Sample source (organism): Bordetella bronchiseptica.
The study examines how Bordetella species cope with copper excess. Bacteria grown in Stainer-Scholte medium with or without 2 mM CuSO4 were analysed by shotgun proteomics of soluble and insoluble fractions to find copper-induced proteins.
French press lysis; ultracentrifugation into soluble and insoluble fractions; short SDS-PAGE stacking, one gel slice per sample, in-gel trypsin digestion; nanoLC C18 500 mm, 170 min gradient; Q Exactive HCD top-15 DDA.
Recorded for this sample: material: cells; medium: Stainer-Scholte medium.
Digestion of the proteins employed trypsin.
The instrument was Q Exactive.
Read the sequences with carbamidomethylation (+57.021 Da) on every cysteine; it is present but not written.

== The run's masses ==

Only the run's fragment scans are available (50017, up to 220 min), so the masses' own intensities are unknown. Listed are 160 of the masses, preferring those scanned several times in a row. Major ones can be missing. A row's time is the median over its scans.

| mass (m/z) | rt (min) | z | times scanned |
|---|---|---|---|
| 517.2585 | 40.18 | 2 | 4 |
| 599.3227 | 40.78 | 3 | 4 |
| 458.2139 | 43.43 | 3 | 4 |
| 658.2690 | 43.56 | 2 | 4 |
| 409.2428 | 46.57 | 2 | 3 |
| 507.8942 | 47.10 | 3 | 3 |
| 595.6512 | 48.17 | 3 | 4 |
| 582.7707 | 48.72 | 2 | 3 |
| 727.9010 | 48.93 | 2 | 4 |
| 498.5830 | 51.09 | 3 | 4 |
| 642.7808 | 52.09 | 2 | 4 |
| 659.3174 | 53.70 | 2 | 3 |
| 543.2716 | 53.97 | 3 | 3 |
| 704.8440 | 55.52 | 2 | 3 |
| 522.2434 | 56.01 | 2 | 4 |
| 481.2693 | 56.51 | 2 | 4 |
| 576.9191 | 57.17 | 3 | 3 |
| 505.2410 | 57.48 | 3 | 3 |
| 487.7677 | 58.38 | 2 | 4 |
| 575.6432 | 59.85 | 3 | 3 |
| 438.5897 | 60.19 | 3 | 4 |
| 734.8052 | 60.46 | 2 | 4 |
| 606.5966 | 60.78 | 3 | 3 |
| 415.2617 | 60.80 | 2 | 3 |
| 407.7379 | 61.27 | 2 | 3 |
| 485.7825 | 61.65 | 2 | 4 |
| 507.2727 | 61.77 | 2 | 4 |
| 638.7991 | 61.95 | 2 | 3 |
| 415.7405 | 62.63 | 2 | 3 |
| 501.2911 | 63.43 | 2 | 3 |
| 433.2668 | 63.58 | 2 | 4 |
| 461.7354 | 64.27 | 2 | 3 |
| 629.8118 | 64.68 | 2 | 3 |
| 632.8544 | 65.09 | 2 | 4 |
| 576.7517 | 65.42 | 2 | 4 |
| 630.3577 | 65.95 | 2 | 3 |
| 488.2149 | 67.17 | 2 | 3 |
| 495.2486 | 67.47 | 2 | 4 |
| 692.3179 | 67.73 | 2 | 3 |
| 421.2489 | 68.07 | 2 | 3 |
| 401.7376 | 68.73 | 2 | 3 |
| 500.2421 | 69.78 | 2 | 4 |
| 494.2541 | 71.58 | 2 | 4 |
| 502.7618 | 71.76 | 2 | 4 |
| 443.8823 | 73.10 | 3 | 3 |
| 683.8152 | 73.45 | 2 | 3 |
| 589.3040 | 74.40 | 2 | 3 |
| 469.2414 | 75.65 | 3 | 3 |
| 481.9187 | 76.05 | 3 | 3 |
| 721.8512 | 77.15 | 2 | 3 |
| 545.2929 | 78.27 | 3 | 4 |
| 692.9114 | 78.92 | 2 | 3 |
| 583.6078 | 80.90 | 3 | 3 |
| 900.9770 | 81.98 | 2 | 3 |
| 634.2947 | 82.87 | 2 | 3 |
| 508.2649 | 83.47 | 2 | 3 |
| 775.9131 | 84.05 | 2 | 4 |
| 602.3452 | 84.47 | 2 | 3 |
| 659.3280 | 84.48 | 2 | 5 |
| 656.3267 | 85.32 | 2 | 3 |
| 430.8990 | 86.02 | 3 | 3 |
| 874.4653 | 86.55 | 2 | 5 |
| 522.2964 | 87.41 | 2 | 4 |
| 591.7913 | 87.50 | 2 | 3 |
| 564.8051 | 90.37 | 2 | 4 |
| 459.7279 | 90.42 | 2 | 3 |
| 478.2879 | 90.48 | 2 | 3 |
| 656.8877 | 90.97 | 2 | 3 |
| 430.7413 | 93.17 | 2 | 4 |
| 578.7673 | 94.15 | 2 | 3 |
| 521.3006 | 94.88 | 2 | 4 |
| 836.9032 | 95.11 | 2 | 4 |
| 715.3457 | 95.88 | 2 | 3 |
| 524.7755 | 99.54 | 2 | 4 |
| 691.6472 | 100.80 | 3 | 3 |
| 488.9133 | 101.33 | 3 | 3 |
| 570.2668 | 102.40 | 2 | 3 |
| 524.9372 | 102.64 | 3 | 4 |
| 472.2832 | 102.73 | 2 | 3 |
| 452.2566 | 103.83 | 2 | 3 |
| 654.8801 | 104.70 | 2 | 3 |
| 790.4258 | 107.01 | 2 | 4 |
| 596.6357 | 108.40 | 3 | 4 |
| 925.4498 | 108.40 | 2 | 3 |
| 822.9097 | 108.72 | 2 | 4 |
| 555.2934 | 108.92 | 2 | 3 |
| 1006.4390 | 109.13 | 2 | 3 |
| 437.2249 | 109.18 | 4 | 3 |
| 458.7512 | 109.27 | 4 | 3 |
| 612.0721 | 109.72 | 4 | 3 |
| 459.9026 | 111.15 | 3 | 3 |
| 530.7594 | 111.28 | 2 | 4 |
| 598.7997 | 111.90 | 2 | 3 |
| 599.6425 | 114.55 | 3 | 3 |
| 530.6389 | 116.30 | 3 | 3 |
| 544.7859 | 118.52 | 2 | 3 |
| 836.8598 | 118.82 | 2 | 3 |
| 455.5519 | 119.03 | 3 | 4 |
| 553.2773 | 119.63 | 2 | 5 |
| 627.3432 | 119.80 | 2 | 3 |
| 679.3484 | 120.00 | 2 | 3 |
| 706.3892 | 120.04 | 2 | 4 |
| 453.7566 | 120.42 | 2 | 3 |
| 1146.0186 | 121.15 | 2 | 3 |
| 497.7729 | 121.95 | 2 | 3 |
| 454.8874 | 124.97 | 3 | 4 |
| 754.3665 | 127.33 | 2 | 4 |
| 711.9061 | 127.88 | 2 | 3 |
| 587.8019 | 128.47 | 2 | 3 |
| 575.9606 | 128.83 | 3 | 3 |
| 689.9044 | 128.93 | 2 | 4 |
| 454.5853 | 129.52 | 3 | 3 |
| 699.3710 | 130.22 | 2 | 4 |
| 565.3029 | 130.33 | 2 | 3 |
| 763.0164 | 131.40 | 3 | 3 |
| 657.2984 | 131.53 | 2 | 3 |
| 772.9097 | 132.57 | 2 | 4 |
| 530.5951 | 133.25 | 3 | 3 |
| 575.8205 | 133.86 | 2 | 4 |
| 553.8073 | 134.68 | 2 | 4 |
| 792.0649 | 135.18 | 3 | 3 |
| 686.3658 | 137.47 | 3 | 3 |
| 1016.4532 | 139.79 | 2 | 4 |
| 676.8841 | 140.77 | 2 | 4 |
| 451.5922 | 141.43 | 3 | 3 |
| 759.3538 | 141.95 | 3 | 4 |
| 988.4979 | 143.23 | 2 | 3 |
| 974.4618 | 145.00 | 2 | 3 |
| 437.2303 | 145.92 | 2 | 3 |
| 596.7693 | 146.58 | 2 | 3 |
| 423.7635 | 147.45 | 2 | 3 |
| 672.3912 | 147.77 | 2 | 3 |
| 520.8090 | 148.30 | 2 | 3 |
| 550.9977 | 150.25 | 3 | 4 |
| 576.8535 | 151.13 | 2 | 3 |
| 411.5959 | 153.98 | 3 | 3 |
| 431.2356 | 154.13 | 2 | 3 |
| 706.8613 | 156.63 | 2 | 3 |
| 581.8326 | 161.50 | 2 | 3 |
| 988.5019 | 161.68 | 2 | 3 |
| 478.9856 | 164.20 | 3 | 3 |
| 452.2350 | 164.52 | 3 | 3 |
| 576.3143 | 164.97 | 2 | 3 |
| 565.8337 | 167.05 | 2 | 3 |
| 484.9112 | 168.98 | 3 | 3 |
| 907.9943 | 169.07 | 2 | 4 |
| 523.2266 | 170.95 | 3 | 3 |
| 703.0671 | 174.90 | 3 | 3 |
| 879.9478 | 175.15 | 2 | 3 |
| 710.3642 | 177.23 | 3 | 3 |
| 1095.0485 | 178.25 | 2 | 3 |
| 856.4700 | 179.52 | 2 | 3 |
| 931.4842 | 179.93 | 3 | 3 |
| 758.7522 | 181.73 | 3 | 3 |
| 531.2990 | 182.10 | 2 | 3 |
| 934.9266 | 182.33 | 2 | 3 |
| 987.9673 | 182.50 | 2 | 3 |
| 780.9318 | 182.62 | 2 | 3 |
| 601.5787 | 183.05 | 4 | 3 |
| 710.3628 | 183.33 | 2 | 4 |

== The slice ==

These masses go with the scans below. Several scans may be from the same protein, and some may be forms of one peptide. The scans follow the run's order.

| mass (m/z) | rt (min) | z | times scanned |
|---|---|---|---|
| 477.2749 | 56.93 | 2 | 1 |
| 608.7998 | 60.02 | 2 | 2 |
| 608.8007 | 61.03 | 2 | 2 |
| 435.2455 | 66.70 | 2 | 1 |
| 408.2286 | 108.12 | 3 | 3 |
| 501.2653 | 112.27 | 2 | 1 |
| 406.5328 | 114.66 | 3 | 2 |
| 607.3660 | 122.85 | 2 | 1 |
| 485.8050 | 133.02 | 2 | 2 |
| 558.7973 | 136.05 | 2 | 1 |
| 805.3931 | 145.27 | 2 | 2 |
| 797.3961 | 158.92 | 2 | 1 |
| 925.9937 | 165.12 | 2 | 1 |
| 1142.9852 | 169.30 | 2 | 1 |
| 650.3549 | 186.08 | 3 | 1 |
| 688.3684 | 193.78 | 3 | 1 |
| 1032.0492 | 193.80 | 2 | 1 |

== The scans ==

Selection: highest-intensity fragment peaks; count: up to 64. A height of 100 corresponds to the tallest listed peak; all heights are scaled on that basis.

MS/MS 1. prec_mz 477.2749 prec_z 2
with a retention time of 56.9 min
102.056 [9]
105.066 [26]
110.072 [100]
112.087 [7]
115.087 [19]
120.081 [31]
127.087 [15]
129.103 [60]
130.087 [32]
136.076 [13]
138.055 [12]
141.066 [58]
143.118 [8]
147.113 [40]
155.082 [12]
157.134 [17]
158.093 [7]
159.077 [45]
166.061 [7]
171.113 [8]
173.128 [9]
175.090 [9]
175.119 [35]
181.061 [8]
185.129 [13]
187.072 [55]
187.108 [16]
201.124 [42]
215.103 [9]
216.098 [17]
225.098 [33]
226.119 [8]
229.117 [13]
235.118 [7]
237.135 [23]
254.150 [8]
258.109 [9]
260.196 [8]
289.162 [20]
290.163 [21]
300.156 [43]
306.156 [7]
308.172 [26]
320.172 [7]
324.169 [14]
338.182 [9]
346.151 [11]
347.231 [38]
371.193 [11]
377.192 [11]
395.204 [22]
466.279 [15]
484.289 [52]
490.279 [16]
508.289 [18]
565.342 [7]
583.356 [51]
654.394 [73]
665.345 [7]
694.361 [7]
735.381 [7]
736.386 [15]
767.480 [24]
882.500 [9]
Best hit: ADLAVHSLK (0.99)
Protein: Porphobilinogen deaminase (hemC, Q7WKM1)
What each peak is:
mz,ion
110.07,immonium H
129.10,y1-H2O
130.09,y1-NH3
143.12,int(AV-CO)
147.11,y1
157.13,int(LA-CO)
159.08,a2
171.11,int(AV)
173.13,int(SL-CO)
185.13,int(LA)
187.07,b2
201.12,int(SL)
225.10,int(HS)
229.12,int(DL)
237.14,int(VH)
260.20,y2
300.16,b3
306.16,int(VHS-H2O)
308.17,int(AVH)
320.17,int(HSL-H2O)
324.17,int(VHS)
338.18,int(HSL)
347.23,y3
371.19,b4
395.20,int(AVHS)
466.28,y4-H2O
484.29,y4
565.34,y5-H2O
583.36,y5
654.39,y6
767.48,y7
882.50,y8

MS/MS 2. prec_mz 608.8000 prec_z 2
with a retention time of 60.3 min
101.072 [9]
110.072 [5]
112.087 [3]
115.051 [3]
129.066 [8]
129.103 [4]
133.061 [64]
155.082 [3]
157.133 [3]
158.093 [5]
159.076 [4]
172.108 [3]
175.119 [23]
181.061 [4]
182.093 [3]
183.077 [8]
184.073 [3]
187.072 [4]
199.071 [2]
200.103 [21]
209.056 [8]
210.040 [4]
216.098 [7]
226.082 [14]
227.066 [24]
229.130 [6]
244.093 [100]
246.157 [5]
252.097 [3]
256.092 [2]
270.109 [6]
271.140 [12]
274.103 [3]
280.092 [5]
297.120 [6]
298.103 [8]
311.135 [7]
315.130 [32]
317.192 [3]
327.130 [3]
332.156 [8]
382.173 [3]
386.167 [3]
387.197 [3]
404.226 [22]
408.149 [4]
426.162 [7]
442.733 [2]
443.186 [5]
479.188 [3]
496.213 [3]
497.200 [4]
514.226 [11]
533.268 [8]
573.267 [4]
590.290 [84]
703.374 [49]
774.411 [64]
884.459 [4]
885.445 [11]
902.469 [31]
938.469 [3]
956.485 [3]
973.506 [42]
Best hit: DQAQAIGESAAR (0.99)
Protein: Porphobilinogen deaminase (hemC, Q7WKM1)
What each peak is:
mz,ion
101.07,immonium Q
112.09,immonium R-NH3
158.09,y1-NH3
159.08,int(SA)
172.11,int(QA-CO)
175.12,y1
187.07,int(GE)
200.10,int(QA)
216.10,a2
226.08,b2-H2O
227.07,b2-NH3
229.13,y2-NH3
244.09,b2
246.16,y2
256.09,int(GES-H2O)
271.14,int(AQA)
274.10,int(GES)
297.12,b3-H2O
298.10,b3-NH3
315.13,b3
317.19,y3
387.20,y4-NH3
404.23,y4
426.16,b4-NH3
442.73,y9-H2O++
443.19,b4
496.21,b5-H2O
497.20,b5-NH3
514.23,b5
533.27,y5
573.27,y6-NH3
590.29,y6
703.37,y7
774.41,y8
884.46,y9-H2O
885.45,y9-NH3
902.47,y9
956.49,y10-NH3
973.51,y10

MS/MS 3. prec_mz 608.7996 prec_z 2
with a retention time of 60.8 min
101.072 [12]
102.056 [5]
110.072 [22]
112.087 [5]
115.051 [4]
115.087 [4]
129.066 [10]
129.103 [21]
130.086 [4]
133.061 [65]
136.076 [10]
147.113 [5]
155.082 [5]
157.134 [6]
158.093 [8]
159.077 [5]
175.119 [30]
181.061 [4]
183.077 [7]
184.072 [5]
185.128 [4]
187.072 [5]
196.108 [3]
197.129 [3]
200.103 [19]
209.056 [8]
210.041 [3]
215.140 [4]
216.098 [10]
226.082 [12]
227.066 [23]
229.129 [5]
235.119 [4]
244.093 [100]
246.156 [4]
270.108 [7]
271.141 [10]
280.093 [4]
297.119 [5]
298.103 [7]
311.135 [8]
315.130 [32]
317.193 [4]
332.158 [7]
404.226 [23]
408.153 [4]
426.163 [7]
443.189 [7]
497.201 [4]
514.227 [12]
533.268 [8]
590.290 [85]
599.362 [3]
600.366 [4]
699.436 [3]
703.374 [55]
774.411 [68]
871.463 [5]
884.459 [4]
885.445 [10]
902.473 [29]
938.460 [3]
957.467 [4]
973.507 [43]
Same precursor as scan 2. Shared peaks include that scan's y3, y4, y5, y6, y7, y8, y9 and y10.
Best hit: DQAQAIGESAAR (0.99)
Protein: Porphobilinogen deaminase (hemC, Q7WKM1)
What each peak is:
mz,ion
101.07,immonium Q
102.06,immonium E
112.09,immonium R-NH3
157.13,int(AI-CO)
158.09,y1-NH3
159.08,int(SA)
175.12,y1
185.13,int(AI)
187.07,int(GE)
200.10,int(QA)
216.10,a2
226.08,b2-H2O
227.07,b2-NH3
229.13,y2-NH3
244.09,b2
246.16,y2
271.14,int(AQA)
297.12,b3-H2O
298.10,b3-NH3
315.13,b3
317.19,y3
404.23,y4
426.16,b4-NH3
443.19,b4
497.20,b5-NH3
514.23,b5
533.27,y5
590.29,y6
703.37,y7
774.41,y8
884.46,y9-H2O
885.45,y9-NH3
902.47,y9
973.51,y10

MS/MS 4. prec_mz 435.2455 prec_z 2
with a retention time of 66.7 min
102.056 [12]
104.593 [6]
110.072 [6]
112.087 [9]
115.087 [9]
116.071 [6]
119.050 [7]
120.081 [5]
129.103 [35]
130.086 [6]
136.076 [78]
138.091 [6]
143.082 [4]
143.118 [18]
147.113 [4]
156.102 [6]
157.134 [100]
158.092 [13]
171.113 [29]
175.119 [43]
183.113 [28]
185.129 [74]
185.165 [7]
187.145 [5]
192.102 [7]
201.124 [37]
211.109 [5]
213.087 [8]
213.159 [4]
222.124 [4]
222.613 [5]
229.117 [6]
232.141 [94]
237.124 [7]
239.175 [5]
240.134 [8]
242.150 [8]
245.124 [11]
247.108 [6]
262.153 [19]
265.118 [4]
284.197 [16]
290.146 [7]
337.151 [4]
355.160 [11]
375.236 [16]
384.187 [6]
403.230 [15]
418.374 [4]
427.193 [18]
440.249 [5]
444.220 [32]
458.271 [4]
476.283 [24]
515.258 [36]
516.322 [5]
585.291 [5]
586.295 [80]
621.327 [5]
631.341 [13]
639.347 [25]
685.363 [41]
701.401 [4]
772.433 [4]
Best hit: ALVAAPDGR (0.99)
Protein: Porphobilinogen deaminase (hemC, Q7WKM1)
What each peak is:
mz,ion
112.09,immonium R-NH3
115.09,int(AA-CO)
143.08,int(AA)
143.12,int(VA-CO)
157.13,a2
158.09,y1-NH3
171.11,int(VA)
175.12,y1
185.13,b2
185.17,int(LV-CO)
213.09,int(PD)
213.16,int(LV)
222.61,y4++
232.14,y2
240.13,int(AAP)
242.15,int(VAA)
284.20,b3
355.16,int(AAPD)
427.19,y4-NH3
444.22,y4
515.26,y5
586.30,y6
685.36,y7

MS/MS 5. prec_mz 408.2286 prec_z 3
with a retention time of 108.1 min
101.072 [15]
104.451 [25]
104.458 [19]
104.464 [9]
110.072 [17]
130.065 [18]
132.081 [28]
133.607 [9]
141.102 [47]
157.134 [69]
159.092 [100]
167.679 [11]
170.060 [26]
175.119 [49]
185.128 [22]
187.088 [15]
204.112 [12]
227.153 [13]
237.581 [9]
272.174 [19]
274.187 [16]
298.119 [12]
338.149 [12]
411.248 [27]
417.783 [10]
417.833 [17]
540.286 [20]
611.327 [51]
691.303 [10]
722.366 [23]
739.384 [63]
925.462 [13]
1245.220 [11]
Best hit: LALWQAEHVR (0.99)
Protein: Porphobilinogen deaminase (hemC, Q7WKM1)
What each peak is:
mz,ion
101.07,immonium Q
110.07,immonium H
157.13,a2
159.09,immonium W
175.12,y1
185.13,b2
274.19,y2
411.25,y3
540.29,y4
611.33,y5
722.37,y6-NH3
739.38,y6
925.46,y7

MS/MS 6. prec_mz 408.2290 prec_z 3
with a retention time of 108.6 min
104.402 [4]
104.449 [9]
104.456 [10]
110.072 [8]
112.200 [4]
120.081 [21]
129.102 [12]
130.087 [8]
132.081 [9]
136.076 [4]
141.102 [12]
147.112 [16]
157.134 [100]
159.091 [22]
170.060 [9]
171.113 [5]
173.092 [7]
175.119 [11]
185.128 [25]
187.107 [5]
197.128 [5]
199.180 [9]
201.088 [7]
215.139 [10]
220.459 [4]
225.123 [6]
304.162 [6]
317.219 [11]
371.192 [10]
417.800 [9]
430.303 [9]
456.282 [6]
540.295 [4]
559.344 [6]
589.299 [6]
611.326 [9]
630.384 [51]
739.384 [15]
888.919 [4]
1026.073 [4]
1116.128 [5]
Same precursor as scan 5. Shared peaks include scan 5's b2, y1, y5 and y6.
Best hit: LALWQAEHVR (0.99)
Protein: Porphobilinogen deaminase (hemC, Q7WKM1)
What each peak is:
mz,ion
110.07,immonium H
157.13,a2
159.09,immonium W
175.12,y1
185.13,b2
611.33,y5
739.38,y6

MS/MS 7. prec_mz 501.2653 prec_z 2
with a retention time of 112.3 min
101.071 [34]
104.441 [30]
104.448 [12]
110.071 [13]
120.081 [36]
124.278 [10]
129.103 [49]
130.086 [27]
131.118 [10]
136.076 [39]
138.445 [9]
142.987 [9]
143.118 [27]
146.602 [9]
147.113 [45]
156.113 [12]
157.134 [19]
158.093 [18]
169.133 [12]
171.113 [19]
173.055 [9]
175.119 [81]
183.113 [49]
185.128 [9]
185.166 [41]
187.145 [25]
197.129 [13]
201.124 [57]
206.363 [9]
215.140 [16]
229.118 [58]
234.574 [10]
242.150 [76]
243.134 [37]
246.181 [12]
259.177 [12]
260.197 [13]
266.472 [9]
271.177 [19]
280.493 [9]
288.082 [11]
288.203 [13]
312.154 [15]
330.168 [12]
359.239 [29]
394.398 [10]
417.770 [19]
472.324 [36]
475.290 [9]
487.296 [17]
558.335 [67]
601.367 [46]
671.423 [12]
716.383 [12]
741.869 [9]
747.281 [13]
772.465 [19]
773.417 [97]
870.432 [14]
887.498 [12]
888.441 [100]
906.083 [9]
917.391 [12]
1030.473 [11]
Best hit: IDGDELALR (0.99)
Protein: Porphobilinogen deaminase (hemC, Q7WKM1)
What each peak is:
mz,ion
158.09,y1-NH3
175.12,y1
201.12,a2
229.12,b2
271.18,y2-NH3
288.08,int(DGD)
288.20,y2
359.24,y3
472.32,y4
601.37,y5
773.42,y7
870.43,y8-H2O
888.44,y8

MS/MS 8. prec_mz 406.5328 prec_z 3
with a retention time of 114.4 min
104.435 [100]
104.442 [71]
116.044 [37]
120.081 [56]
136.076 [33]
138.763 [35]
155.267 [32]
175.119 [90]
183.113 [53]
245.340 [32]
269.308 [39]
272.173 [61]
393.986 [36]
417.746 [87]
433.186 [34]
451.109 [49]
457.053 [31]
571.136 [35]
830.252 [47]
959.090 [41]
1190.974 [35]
Best hit: none found

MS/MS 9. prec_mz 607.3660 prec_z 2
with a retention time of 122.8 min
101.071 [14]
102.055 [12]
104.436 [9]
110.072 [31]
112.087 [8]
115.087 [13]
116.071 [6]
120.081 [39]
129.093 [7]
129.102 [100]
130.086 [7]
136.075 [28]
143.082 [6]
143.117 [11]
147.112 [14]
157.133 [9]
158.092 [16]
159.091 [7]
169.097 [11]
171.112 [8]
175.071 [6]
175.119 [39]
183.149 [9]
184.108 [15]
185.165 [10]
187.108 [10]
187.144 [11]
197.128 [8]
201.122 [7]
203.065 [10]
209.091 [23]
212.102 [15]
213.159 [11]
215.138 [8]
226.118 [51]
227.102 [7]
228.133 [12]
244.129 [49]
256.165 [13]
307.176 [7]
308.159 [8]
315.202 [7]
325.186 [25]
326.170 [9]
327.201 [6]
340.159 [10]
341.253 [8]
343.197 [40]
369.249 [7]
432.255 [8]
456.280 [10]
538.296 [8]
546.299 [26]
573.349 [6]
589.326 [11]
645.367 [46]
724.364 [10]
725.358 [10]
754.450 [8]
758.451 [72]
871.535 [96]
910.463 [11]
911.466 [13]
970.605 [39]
Best hit: DKVILVNLSGR (0.99)
Protein: Tryptophan synthase beta chain (trpB, Q7WD04)
What each peak is:
mz,ion
112.09,immonium R-NH3
158.09,y1-NH3
175.12,y1
185.17,int(VI-CO)
201.12,int(LS)
213.16,int(VI)
226.12,b2-H2O
227.10,b2-NH3
228.13,int(NL)
244.13,b2
315.20,a3
325.19,b3-H2O
326.17,b3-NH3
327.20,int(LVN)
341.25,int(KVI)
343.20,b3
432.26,y4
456.28,b4
546.30,y5
645.37,y6
758.45,y7
871.54,y8
970.61,y9

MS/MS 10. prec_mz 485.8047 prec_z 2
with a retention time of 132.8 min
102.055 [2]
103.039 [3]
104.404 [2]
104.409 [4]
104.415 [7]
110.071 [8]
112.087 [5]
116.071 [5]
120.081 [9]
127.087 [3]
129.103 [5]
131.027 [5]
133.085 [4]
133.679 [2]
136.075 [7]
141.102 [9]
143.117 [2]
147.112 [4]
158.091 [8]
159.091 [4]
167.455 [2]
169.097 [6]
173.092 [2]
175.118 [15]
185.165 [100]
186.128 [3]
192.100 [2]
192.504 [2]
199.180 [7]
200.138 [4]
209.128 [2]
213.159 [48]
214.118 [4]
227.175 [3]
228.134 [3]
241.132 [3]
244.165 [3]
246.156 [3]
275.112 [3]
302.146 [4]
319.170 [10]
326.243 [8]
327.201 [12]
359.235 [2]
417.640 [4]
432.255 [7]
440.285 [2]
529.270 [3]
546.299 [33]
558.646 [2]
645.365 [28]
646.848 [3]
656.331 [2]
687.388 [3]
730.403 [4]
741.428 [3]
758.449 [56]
Relative to scan 9, the neutral mass is about 243.12 Da lighter. The peaks in common include scan 9's y1, y4, y5, y6 and y7. Shifted by that mass: scan 9's b4 to 213.16 (b2 here).
Best hit: VILVNLSGR (0.99)
Protein: Tryptophan synthase beta chain (trpB, Q7WD04)
What each peak is:
mz,ion
112.09,immonium R-NH3
158.09,y1-NH3
175.12,y1
185.17,a2
199.18,int(IL-CO)
200.14,int(NL-CO)
213.16,b2
214.12,int(VN)
227.18,int(IL)
228.13,int(NL)
302.15,y3-NH3
319.17,y3
326.24,b3
327.20,int(LVN)
432.26,y4
440.29,int(ILVN)
529.27,y5-NH3
546.30,y5
645.37,y6
741.43,y7-NH3
758.45,y7

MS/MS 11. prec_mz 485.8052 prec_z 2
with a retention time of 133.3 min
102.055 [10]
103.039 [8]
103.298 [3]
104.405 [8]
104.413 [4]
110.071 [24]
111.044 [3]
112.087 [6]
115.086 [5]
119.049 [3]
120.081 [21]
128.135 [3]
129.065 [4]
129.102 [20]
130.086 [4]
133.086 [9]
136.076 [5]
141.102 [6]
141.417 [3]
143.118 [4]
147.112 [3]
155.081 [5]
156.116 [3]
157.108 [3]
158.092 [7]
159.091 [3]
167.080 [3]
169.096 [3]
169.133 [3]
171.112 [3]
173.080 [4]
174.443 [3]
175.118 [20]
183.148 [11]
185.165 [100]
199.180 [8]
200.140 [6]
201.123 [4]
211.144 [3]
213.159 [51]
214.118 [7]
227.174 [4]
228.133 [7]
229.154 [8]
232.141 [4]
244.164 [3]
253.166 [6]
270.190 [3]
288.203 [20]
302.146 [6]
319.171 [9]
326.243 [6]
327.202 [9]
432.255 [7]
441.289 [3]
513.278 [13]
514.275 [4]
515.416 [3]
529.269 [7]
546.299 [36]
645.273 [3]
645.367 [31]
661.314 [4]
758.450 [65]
Same precursor as scan 10. Shared peaks include that scan's b2, b3, y1, y3, y4, y5, y6 and y7.
Best hit: VILVNLSGR (0.99)
Protein: Tryptophan synthase beta chain (trpB, Q7WD04)
What each peak is:
mz,ion
112.09,immonium R-NH3
157.11,y1-H2O
158.09,y1-NH3
175.12,y1
185.17,a2
199.18,int(IL-CO)
200.14,int(NL-CO)
201.12,int(LS)
213.16,b2
214.12,int(VN)
227.17,int(IL)
228.13,int(NL)
232.14,y2
302.15,y3-NH3
319.17,y3
326.24,b3
327.20,int(LVN)
432.26,y4
529.27,y5-NH3
546.30,y5
645.37,y6
758.45,y7

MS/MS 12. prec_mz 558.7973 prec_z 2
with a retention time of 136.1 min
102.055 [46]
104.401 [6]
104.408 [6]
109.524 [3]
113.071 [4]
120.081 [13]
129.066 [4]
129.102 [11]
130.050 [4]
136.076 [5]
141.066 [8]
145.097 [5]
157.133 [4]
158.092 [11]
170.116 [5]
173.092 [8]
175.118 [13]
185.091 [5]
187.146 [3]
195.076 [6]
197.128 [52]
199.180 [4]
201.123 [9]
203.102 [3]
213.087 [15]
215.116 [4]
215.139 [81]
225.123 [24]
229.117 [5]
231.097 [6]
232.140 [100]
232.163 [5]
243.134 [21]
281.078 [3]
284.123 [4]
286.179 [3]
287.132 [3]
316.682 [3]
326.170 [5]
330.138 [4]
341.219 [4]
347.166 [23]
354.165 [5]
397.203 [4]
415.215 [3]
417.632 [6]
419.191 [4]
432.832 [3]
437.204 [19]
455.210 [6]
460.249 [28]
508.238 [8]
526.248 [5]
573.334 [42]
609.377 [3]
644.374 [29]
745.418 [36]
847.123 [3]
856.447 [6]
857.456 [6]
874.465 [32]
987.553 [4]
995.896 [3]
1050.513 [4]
Best hit: ELETALLDGR (0.99)
Protein: Porphobilinogen deaminase (hemC, Q7WKM1)
What each peak is:
mz,ion
102.06,a1
145.10,int(TA-CO)
158.09,y1-NH3
173.09,int(TA)
175.12,y1
201.12,int(LD-CO)
203.10,int(ET-CO)
213.09,int(ET-H2O)
215.12,y2-NH3
215.14,a2
225.12,b2-H2O
229.12,int(LD)
231.10,int(ET)
232.14,y2
243.13,b2
330.14,y3-NH3
347.17,y3
354.17,b3-H2O
415.22,int(LETA)
455.21,b4-H2O
460.25,y4
526.25,b5-H2O
573.33,y5
644.37,y6
745.42,y7
856.45,y8-H2O
857.46,y8-H2O iso1
874.47,y8
987.55,y9

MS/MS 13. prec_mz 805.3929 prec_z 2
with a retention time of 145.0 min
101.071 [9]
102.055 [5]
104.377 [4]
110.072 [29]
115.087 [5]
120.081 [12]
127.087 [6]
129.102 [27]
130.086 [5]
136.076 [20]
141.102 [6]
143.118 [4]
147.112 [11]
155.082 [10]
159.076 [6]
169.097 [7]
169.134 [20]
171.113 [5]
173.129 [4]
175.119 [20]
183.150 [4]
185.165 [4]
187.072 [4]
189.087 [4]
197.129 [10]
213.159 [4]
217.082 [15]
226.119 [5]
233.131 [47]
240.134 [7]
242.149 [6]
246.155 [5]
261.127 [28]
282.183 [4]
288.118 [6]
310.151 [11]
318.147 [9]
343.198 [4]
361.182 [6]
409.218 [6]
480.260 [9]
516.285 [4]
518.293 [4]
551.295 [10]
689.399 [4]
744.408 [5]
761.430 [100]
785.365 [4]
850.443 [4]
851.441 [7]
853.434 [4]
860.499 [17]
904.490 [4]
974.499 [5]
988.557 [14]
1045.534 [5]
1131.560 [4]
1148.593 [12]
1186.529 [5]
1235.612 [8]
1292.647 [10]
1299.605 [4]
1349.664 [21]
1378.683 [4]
Best hit: M[+15.9949]LGGSCQVPLAAYAR (0.99)
Protein: Porphobilinogen deaminase (hemC, Q7WKM1)
What each peak is:
mz,ion
101.07,immonium Q
136.08,immonium Y
143.12,int(LG-CO)
171.11,int(LG)
175.12,y1
197.13,b2-CH4SO
233.13,a2
246.16,y2
261.13,b2
282.18,int(PLA)
318.15,b3
409.22,y3
480.26,y4
516.29,int(PLAAY)
551.30,y5
744.41,y7-NH3
761.43,y7
785.37,b8-CH4SO
860.50,y8
988.56,y9
1131.56,y10-NH3
1148.59,y10
1235.61,y11
1292.65,y12
1349.66,y13

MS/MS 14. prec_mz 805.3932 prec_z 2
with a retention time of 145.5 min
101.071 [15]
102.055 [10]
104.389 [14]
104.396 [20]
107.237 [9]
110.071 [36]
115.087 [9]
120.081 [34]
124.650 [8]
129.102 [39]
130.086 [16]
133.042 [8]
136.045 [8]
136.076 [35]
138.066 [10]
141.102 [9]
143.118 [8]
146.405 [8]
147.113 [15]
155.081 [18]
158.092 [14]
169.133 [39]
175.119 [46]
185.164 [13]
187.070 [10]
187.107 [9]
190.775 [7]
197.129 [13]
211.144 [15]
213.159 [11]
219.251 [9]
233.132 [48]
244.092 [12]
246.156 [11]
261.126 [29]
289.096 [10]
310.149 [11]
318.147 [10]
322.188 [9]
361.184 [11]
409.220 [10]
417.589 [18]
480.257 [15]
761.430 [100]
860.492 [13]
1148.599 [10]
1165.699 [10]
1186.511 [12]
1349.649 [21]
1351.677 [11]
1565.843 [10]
The same precursor as scan 13. Recurring here: scan 13's y1, y2, y3, y4, y7, y8, y10 and y13.
Best hit: M[+15.9949]LGGSCQVPLAAYAR (0.99)
Protein: Porphobilinogen deaminase (hemC, Q7WKM1)
What each peak is:
mz,ion
101.07,immonium Q
133.04,immonium C(cam)
136.08,immonium Y
158.09,y1-NH3
175.12,y1
197.13,b2-CH4SO
211.14,int(PL)
233.13,a2
246.16,y2
261.13,b2
289.10,int(CQ)
318.15,b3
409.22,y3
480.26,y4
761.43,y7
860.49,y8
1148.60,y10
1349.65,y13

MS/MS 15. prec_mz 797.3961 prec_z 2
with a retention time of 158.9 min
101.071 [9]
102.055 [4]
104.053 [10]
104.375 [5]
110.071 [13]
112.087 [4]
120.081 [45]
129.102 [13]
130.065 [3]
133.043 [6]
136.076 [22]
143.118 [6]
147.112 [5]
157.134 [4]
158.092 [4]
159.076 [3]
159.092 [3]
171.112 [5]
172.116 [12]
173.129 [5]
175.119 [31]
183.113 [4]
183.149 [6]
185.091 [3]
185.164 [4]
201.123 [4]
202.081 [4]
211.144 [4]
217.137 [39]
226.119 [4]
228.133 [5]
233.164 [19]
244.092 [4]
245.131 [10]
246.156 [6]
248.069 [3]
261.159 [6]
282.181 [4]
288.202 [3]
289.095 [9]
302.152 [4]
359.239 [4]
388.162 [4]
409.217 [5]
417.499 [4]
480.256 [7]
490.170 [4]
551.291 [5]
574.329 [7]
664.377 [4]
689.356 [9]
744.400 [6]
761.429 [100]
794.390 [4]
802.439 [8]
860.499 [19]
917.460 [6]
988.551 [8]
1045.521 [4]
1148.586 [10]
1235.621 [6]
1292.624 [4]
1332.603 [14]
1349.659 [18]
Relative to scan 13, this peptide measures about 15.99 Da lighter. The peaks in common include scan 13's y4, y5, y7, y8, y9, y10, y11 and y13. Moved by the same mass: that scan's b2 to 245.13, b3 to 302.15.
Best hit: MLGGSCQVPLAAYAR (0.99)
Protein: Porphobilinogen deaminase (hemC, Q7WKM1)
What each peak is:
mz,ion
101.07,immonium Q
104.05,immonium M
112.09,immonium R-NH3
133.04,immonium C(cam)
136.08,immonium Y
143.12,int(LG-CO)
158.09,y1-NH3
171.11,int(LG)
175.12,y1
183.15,int(PL-CO)
202.08,int(GGS)
211.14,int(PL)
217.14,a2
228.13,int(QV)
245.13,b2
246.16,y2
248.07,int(SC)
282.18,int(PLA)
289.10,int(CQ)
302.15,b3
388.16,int(CQV)
409.22,y3
480.26,y4
551.29,y5
664.38,y6
744.40,y7-NH3
761.43,y7
860.50,y8
988.55,y9
1148.59,y10
1235.62,y11
1349.66,y13

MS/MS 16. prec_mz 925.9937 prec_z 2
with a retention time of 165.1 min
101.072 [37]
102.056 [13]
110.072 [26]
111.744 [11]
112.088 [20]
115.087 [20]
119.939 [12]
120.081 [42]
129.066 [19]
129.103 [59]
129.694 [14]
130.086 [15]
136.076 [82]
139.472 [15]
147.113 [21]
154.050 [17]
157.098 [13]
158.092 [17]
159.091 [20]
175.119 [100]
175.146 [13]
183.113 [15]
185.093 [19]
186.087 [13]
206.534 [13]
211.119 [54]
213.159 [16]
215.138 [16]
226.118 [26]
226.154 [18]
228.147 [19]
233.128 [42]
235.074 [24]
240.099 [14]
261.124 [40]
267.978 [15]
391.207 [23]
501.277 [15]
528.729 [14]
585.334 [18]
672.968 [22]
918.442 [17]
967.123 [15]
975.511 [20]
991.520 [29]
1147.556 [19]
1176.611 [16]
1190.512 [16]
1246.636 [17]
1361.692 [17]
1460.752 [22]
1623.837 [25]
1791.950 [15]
Best hit: ARYPACSVELLTLTTR (0.90)
Protein: Porphobilinogen deaminase (hemC, Q7WKM1)
What each peak is:
mz,ion
102.06,immonium E
112.09,immonium R-NH3
136.08,immonium Y
158.09,y1-NH3
175.12,y1
211.12,b2-NH3
228.15,b2
391.21,b3
1147.56,b10
1361.69,b12
1460.75,y13
1623.84,y14

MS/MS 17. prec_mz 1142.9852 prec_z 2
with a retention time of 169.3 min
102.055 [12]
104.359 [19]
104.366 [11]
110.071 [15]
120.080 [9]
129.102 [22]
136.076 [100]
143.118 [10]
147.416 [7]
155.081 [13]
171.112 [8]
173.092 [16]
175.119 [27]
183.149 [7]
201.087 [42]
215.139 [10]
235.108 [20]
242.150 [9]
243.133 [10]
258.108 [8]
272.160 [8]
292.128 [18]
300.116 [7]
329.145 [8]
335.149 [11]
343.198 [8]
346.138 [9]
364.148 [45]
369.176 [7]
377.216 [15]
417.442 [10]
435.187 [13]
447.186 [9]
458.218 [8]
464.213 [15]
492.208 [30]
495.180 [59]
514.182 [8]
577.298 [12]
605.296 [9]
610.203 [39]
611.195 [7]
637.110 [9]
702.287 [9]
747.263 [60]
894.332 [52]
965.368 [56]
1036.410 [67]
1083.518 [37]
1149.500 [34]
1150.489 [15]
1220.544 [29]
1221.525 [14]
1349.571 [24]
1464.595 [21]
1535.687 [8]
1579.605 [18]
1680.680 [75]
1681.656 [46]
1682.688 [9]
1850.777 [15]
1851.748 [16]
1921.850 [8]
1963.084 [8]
Best hit: AEYAGITDDEALAAFHDCCR (0.99)
Protein: Tryptophan synthase beta chain (trpB, Q7WD04)
What each peak is:
mz,ion
102.06,immonium E
110.07,immonium H
120.08,immonium F
136.08,immonium Y
143.12,int(GI-CO)
171.11,int(GI)
173.09,a2
175.12,y1
201.09,b2
215.14,int(IT)
235.11,int(YA)
242.15,int(AGI)
272.16,int(GIT)
292.13,int(YAG)
335.15,y2
343.20,int(AGIT)
346.14,b3-H2O
364.15,b3
435.19,b4
464.21,a5
492.21,b5
495.18,y3
577.30,a6
605.30,b6
610.20,y4
747.26,y5
894.33,y6
965.37,y7
1036.41,y8
1149.50,y9
1220.54,y10
1349.57,y11
1464.60,y12
1579.61,y13
1680.68,y14
1850.78,y16

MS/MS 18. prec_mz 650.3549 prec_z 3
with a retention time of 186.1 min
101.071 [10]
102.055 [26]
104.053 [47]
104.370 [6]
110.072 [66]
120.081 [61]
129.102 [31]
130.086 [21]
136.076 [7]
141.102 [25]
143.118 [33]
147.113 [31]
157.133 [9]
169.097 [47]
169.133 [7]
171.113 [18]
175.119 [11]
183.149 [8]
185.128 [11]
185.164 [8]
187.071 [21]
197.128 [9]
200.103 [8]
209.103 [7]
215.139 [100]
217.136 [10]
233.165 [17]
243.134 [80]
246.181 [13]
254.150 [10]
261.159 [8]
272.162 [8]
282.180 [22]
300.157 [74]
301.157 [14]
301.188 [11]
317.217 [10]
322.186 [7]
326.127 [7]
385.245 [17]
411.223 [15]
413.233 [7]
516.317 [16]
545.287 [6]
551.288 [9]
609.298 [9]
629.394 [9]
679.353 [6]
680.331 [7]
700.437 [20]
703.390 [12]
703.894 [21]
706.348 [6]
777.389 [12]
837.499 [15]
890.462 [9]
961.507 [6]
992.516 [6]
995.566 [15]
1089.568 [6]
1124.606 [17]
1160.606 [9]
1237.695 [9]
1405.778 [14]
Best hit: IEGIMPALESAHAIAQAVK (0.99)
Protein: Tryptophan synthase beta chain (trpB, Q7WD04)
What each peak is:
mz,ion
101.07,immonium Q
102.06,immonium E
104.05,immonium M
110.07,immonium H
129.10,y1-H2O
130.09,y1-NH3
141.10,int(PA-CO)
143.12,int(GI-CO)
147.11,y1
157.13,int(AL-CO)
169.10,int(PA)
171.11,int(GI)
185.13,int(AL)
187.07,int(EG)
200.10,int(AQ)
209.10,int(AH)
215.14,a2
243.13,b2
246.18,y2
272.16,a3
282.18,int(PAL)
300.16,b3
317.22,y3
322.19,int(HAI)
385.25,a4
411.22,int(PALE)
413.23,b4
516.32,y5
629.39,y6
700.44,y7
703.39,y14++
703.89,y14++ iso1
837.50,y8
995.57,y10
1124.61,y11
1237.70,y12
1405.78,y14

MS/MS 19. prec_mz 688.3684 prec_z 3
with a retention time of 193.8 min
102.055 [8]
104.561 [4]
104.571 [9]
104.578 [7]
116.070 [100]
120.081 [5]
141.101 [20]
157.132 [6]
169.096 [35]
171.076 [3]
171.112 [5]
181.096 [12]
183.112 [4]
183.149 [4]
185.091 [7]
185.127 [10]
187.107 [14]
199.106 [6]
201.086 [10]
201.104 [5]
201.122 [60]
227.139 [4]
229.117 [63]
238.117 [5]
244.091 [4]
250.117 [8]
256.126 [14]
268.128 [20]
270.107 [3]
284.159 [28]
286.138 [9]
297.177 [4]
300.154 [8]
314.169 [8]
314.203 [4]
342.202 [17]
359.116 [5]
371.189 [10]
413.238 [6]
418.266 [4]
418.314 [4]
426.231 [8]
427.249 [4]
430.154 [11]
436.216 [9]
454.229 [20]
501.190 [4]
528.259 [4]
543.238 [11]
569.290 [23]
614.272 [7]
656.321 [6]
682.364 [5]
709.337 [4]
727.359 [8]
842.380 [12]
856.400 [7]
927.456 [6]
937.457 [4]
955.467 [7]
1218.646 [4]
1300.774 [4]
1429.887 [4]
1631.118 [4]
Best hit: DLLADGADAILAELLPTSPAP (0.95)
Protein: Porphobilinogen deaminase (hemC, Q7WKM1)
What each peak is:
mz,ion
102.06,immonium E
116.07,y1
157.13,int(LA-CO)
169.10,y2-H2O
171.11,int(PT-CO)
181.10,int(PT-H2O)
185.09,int(SP)
185.13,int(LA)
187.11,y2
199.11,int(PT)
201.09,int(AE)
201.12,a2
229.12,b2
238.12,int(SPA-H2O)
244.09,int(ADG)
256.13,int(SPA)
268.13,int(PTS-H2O)
284.16,y3
286.14,int(PTS)
300.15,int(LAD)
314.17,int(LAE)
314.20,a3
342.20,b3
359.12,int(DGAD)
371.19,y4
413.24,b4
454.23,y5-H2O
528.26,b5
569.29,y6
656.32,b7
842.38,b9
937.46,b10-H2O
955.47,b10

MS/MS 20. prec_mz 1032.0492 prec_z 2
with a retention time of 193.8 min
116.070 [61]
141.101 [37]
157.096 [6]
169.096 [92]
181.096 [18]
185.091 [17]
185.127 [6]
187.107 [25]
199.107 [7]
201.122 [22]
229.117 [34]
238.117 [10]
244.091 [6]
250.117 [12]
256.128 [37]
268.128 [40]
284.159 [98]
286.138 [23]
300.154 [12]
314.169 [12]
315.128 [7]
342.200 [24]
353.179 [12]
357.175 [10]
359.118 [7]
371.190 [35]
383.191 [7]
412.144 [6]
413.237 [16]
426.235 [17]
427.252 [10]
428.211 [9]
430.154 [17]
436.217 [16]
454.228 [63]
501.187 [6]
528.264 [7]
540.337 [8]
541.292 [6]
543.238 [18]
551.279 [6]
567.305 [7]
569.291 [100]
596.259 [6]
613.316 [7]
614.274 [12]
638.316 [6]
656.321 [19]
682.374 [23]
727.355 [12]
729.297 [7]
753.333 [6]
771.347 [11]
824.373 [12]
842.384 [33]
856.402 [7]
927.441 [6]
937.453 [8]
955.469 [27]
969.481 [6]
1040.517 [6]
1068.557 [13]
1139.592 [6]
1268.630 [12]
Same neutral mass as scan 19, at another charge and at about the same time. The peaks in common include that scan's b7, b9, b10, y1, y2, y3, y4 and y6.
Best hit: DLLADGADAILAELLPTSPAP (0.99)
Protein: Porphobilinogen deaminase (hemC, Q7WKM1)
What each peak is:
mz,ion
116.07,y1
157.10,int(SP-CO)
169.10,y2-H2O
181.10,int(PT-H2O)
185.09,int(SP)
185.13,int(LA)
187.11,y2
199.11,int(PT)
201.12,a2
229.12,b2
238.12,int(SPA-H2O)
244.09,int(ADG)
256.13,int(SPA)
268.13,int(PTS-H2O)
284.16,y3
286.14,int(PTS)
300.15,int(LAD)
314.17,int(LAE)
315.13,int(ADGA)
342.20,b3
353.18,y4-H2O
357.18,int(LADG)
359.12,int(DGAD)
371.19,y4
383.19,int(PTSP)
413.24,b4
427.25,int(ILAE)
454.23,y5-H2O
528.26,b5
551.28,y6-H2O
569.29,y6
638.32,b7-H2O
656.32,b7
682.37,y7
753.33,b8-H2O
771.35,b8
824.37,b9-H2O
842.38,b9
937.45,b10-H2O
955.47,b10
1068.56,b11
1139.59,b12
1268.63,b13

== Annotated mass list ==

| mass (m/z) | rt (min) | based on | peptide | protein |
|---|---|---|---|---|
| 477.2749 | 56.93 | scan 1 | ADLAVHSLK | hemC |
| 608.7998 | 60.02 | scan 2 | DQAQAIGESAAR | hemC |
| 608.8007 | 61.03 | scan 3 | DQAQAIGESAAR | hemC |
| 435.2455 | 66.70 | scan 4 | ALVAAPDGR | hemC |
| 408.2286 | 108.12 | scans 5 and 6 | LALWQAEHVR | hemC |
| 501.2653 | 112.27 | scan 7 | IDGDELALR | hemC |
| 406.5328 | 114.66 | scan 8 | unknown | - |
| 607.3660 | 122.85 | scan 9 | DKVILVNLSGR | trpB |
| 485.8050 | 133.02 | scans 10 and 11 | VILVNLSGR | trpB |
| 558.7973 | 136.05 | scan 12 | ELETALLDGR | hemC |
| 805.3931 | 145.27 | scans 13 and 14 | M[+15.9949]LGGSCQVPLAAYAR | hemC |
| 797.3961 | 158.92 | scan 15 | MLGGSCQVPLAAYAR | hemC |
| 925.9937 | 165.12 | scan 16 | ARYPACSVELLTLTTR | hemC |
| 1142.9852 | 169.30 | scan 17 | AEYAGITDDEALAAFHDCCR | trpB |
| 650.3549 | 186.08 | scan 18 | IEGIMPALESAHAIAQAVK | trpB |
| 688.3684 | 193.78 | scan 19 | DLLADGADAILAELLPTSPAP | hemC |
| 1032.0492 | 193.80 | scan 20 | DLLADGADAILAELLPTSPAP | hemC |

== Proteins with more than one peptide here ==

- Scans 1, 2, 3, 4, 5, 6, 7, 12, 13, 14, 15, 16, 19 and 20: 9 peptides of Porphobilinogen deaminase (hemC, Q7WKM1). These scans cover residues 16-25, 30-45, 66-84, 238-270 and 282-314 of its 314 residues.
- Scans 9, 10, 11, 17 and 18: 4 peptides of Tryptophan synthase beta chain (trpB, Q7WD04). These scans cover residues 327-365 and 373-383 of its 399 residues.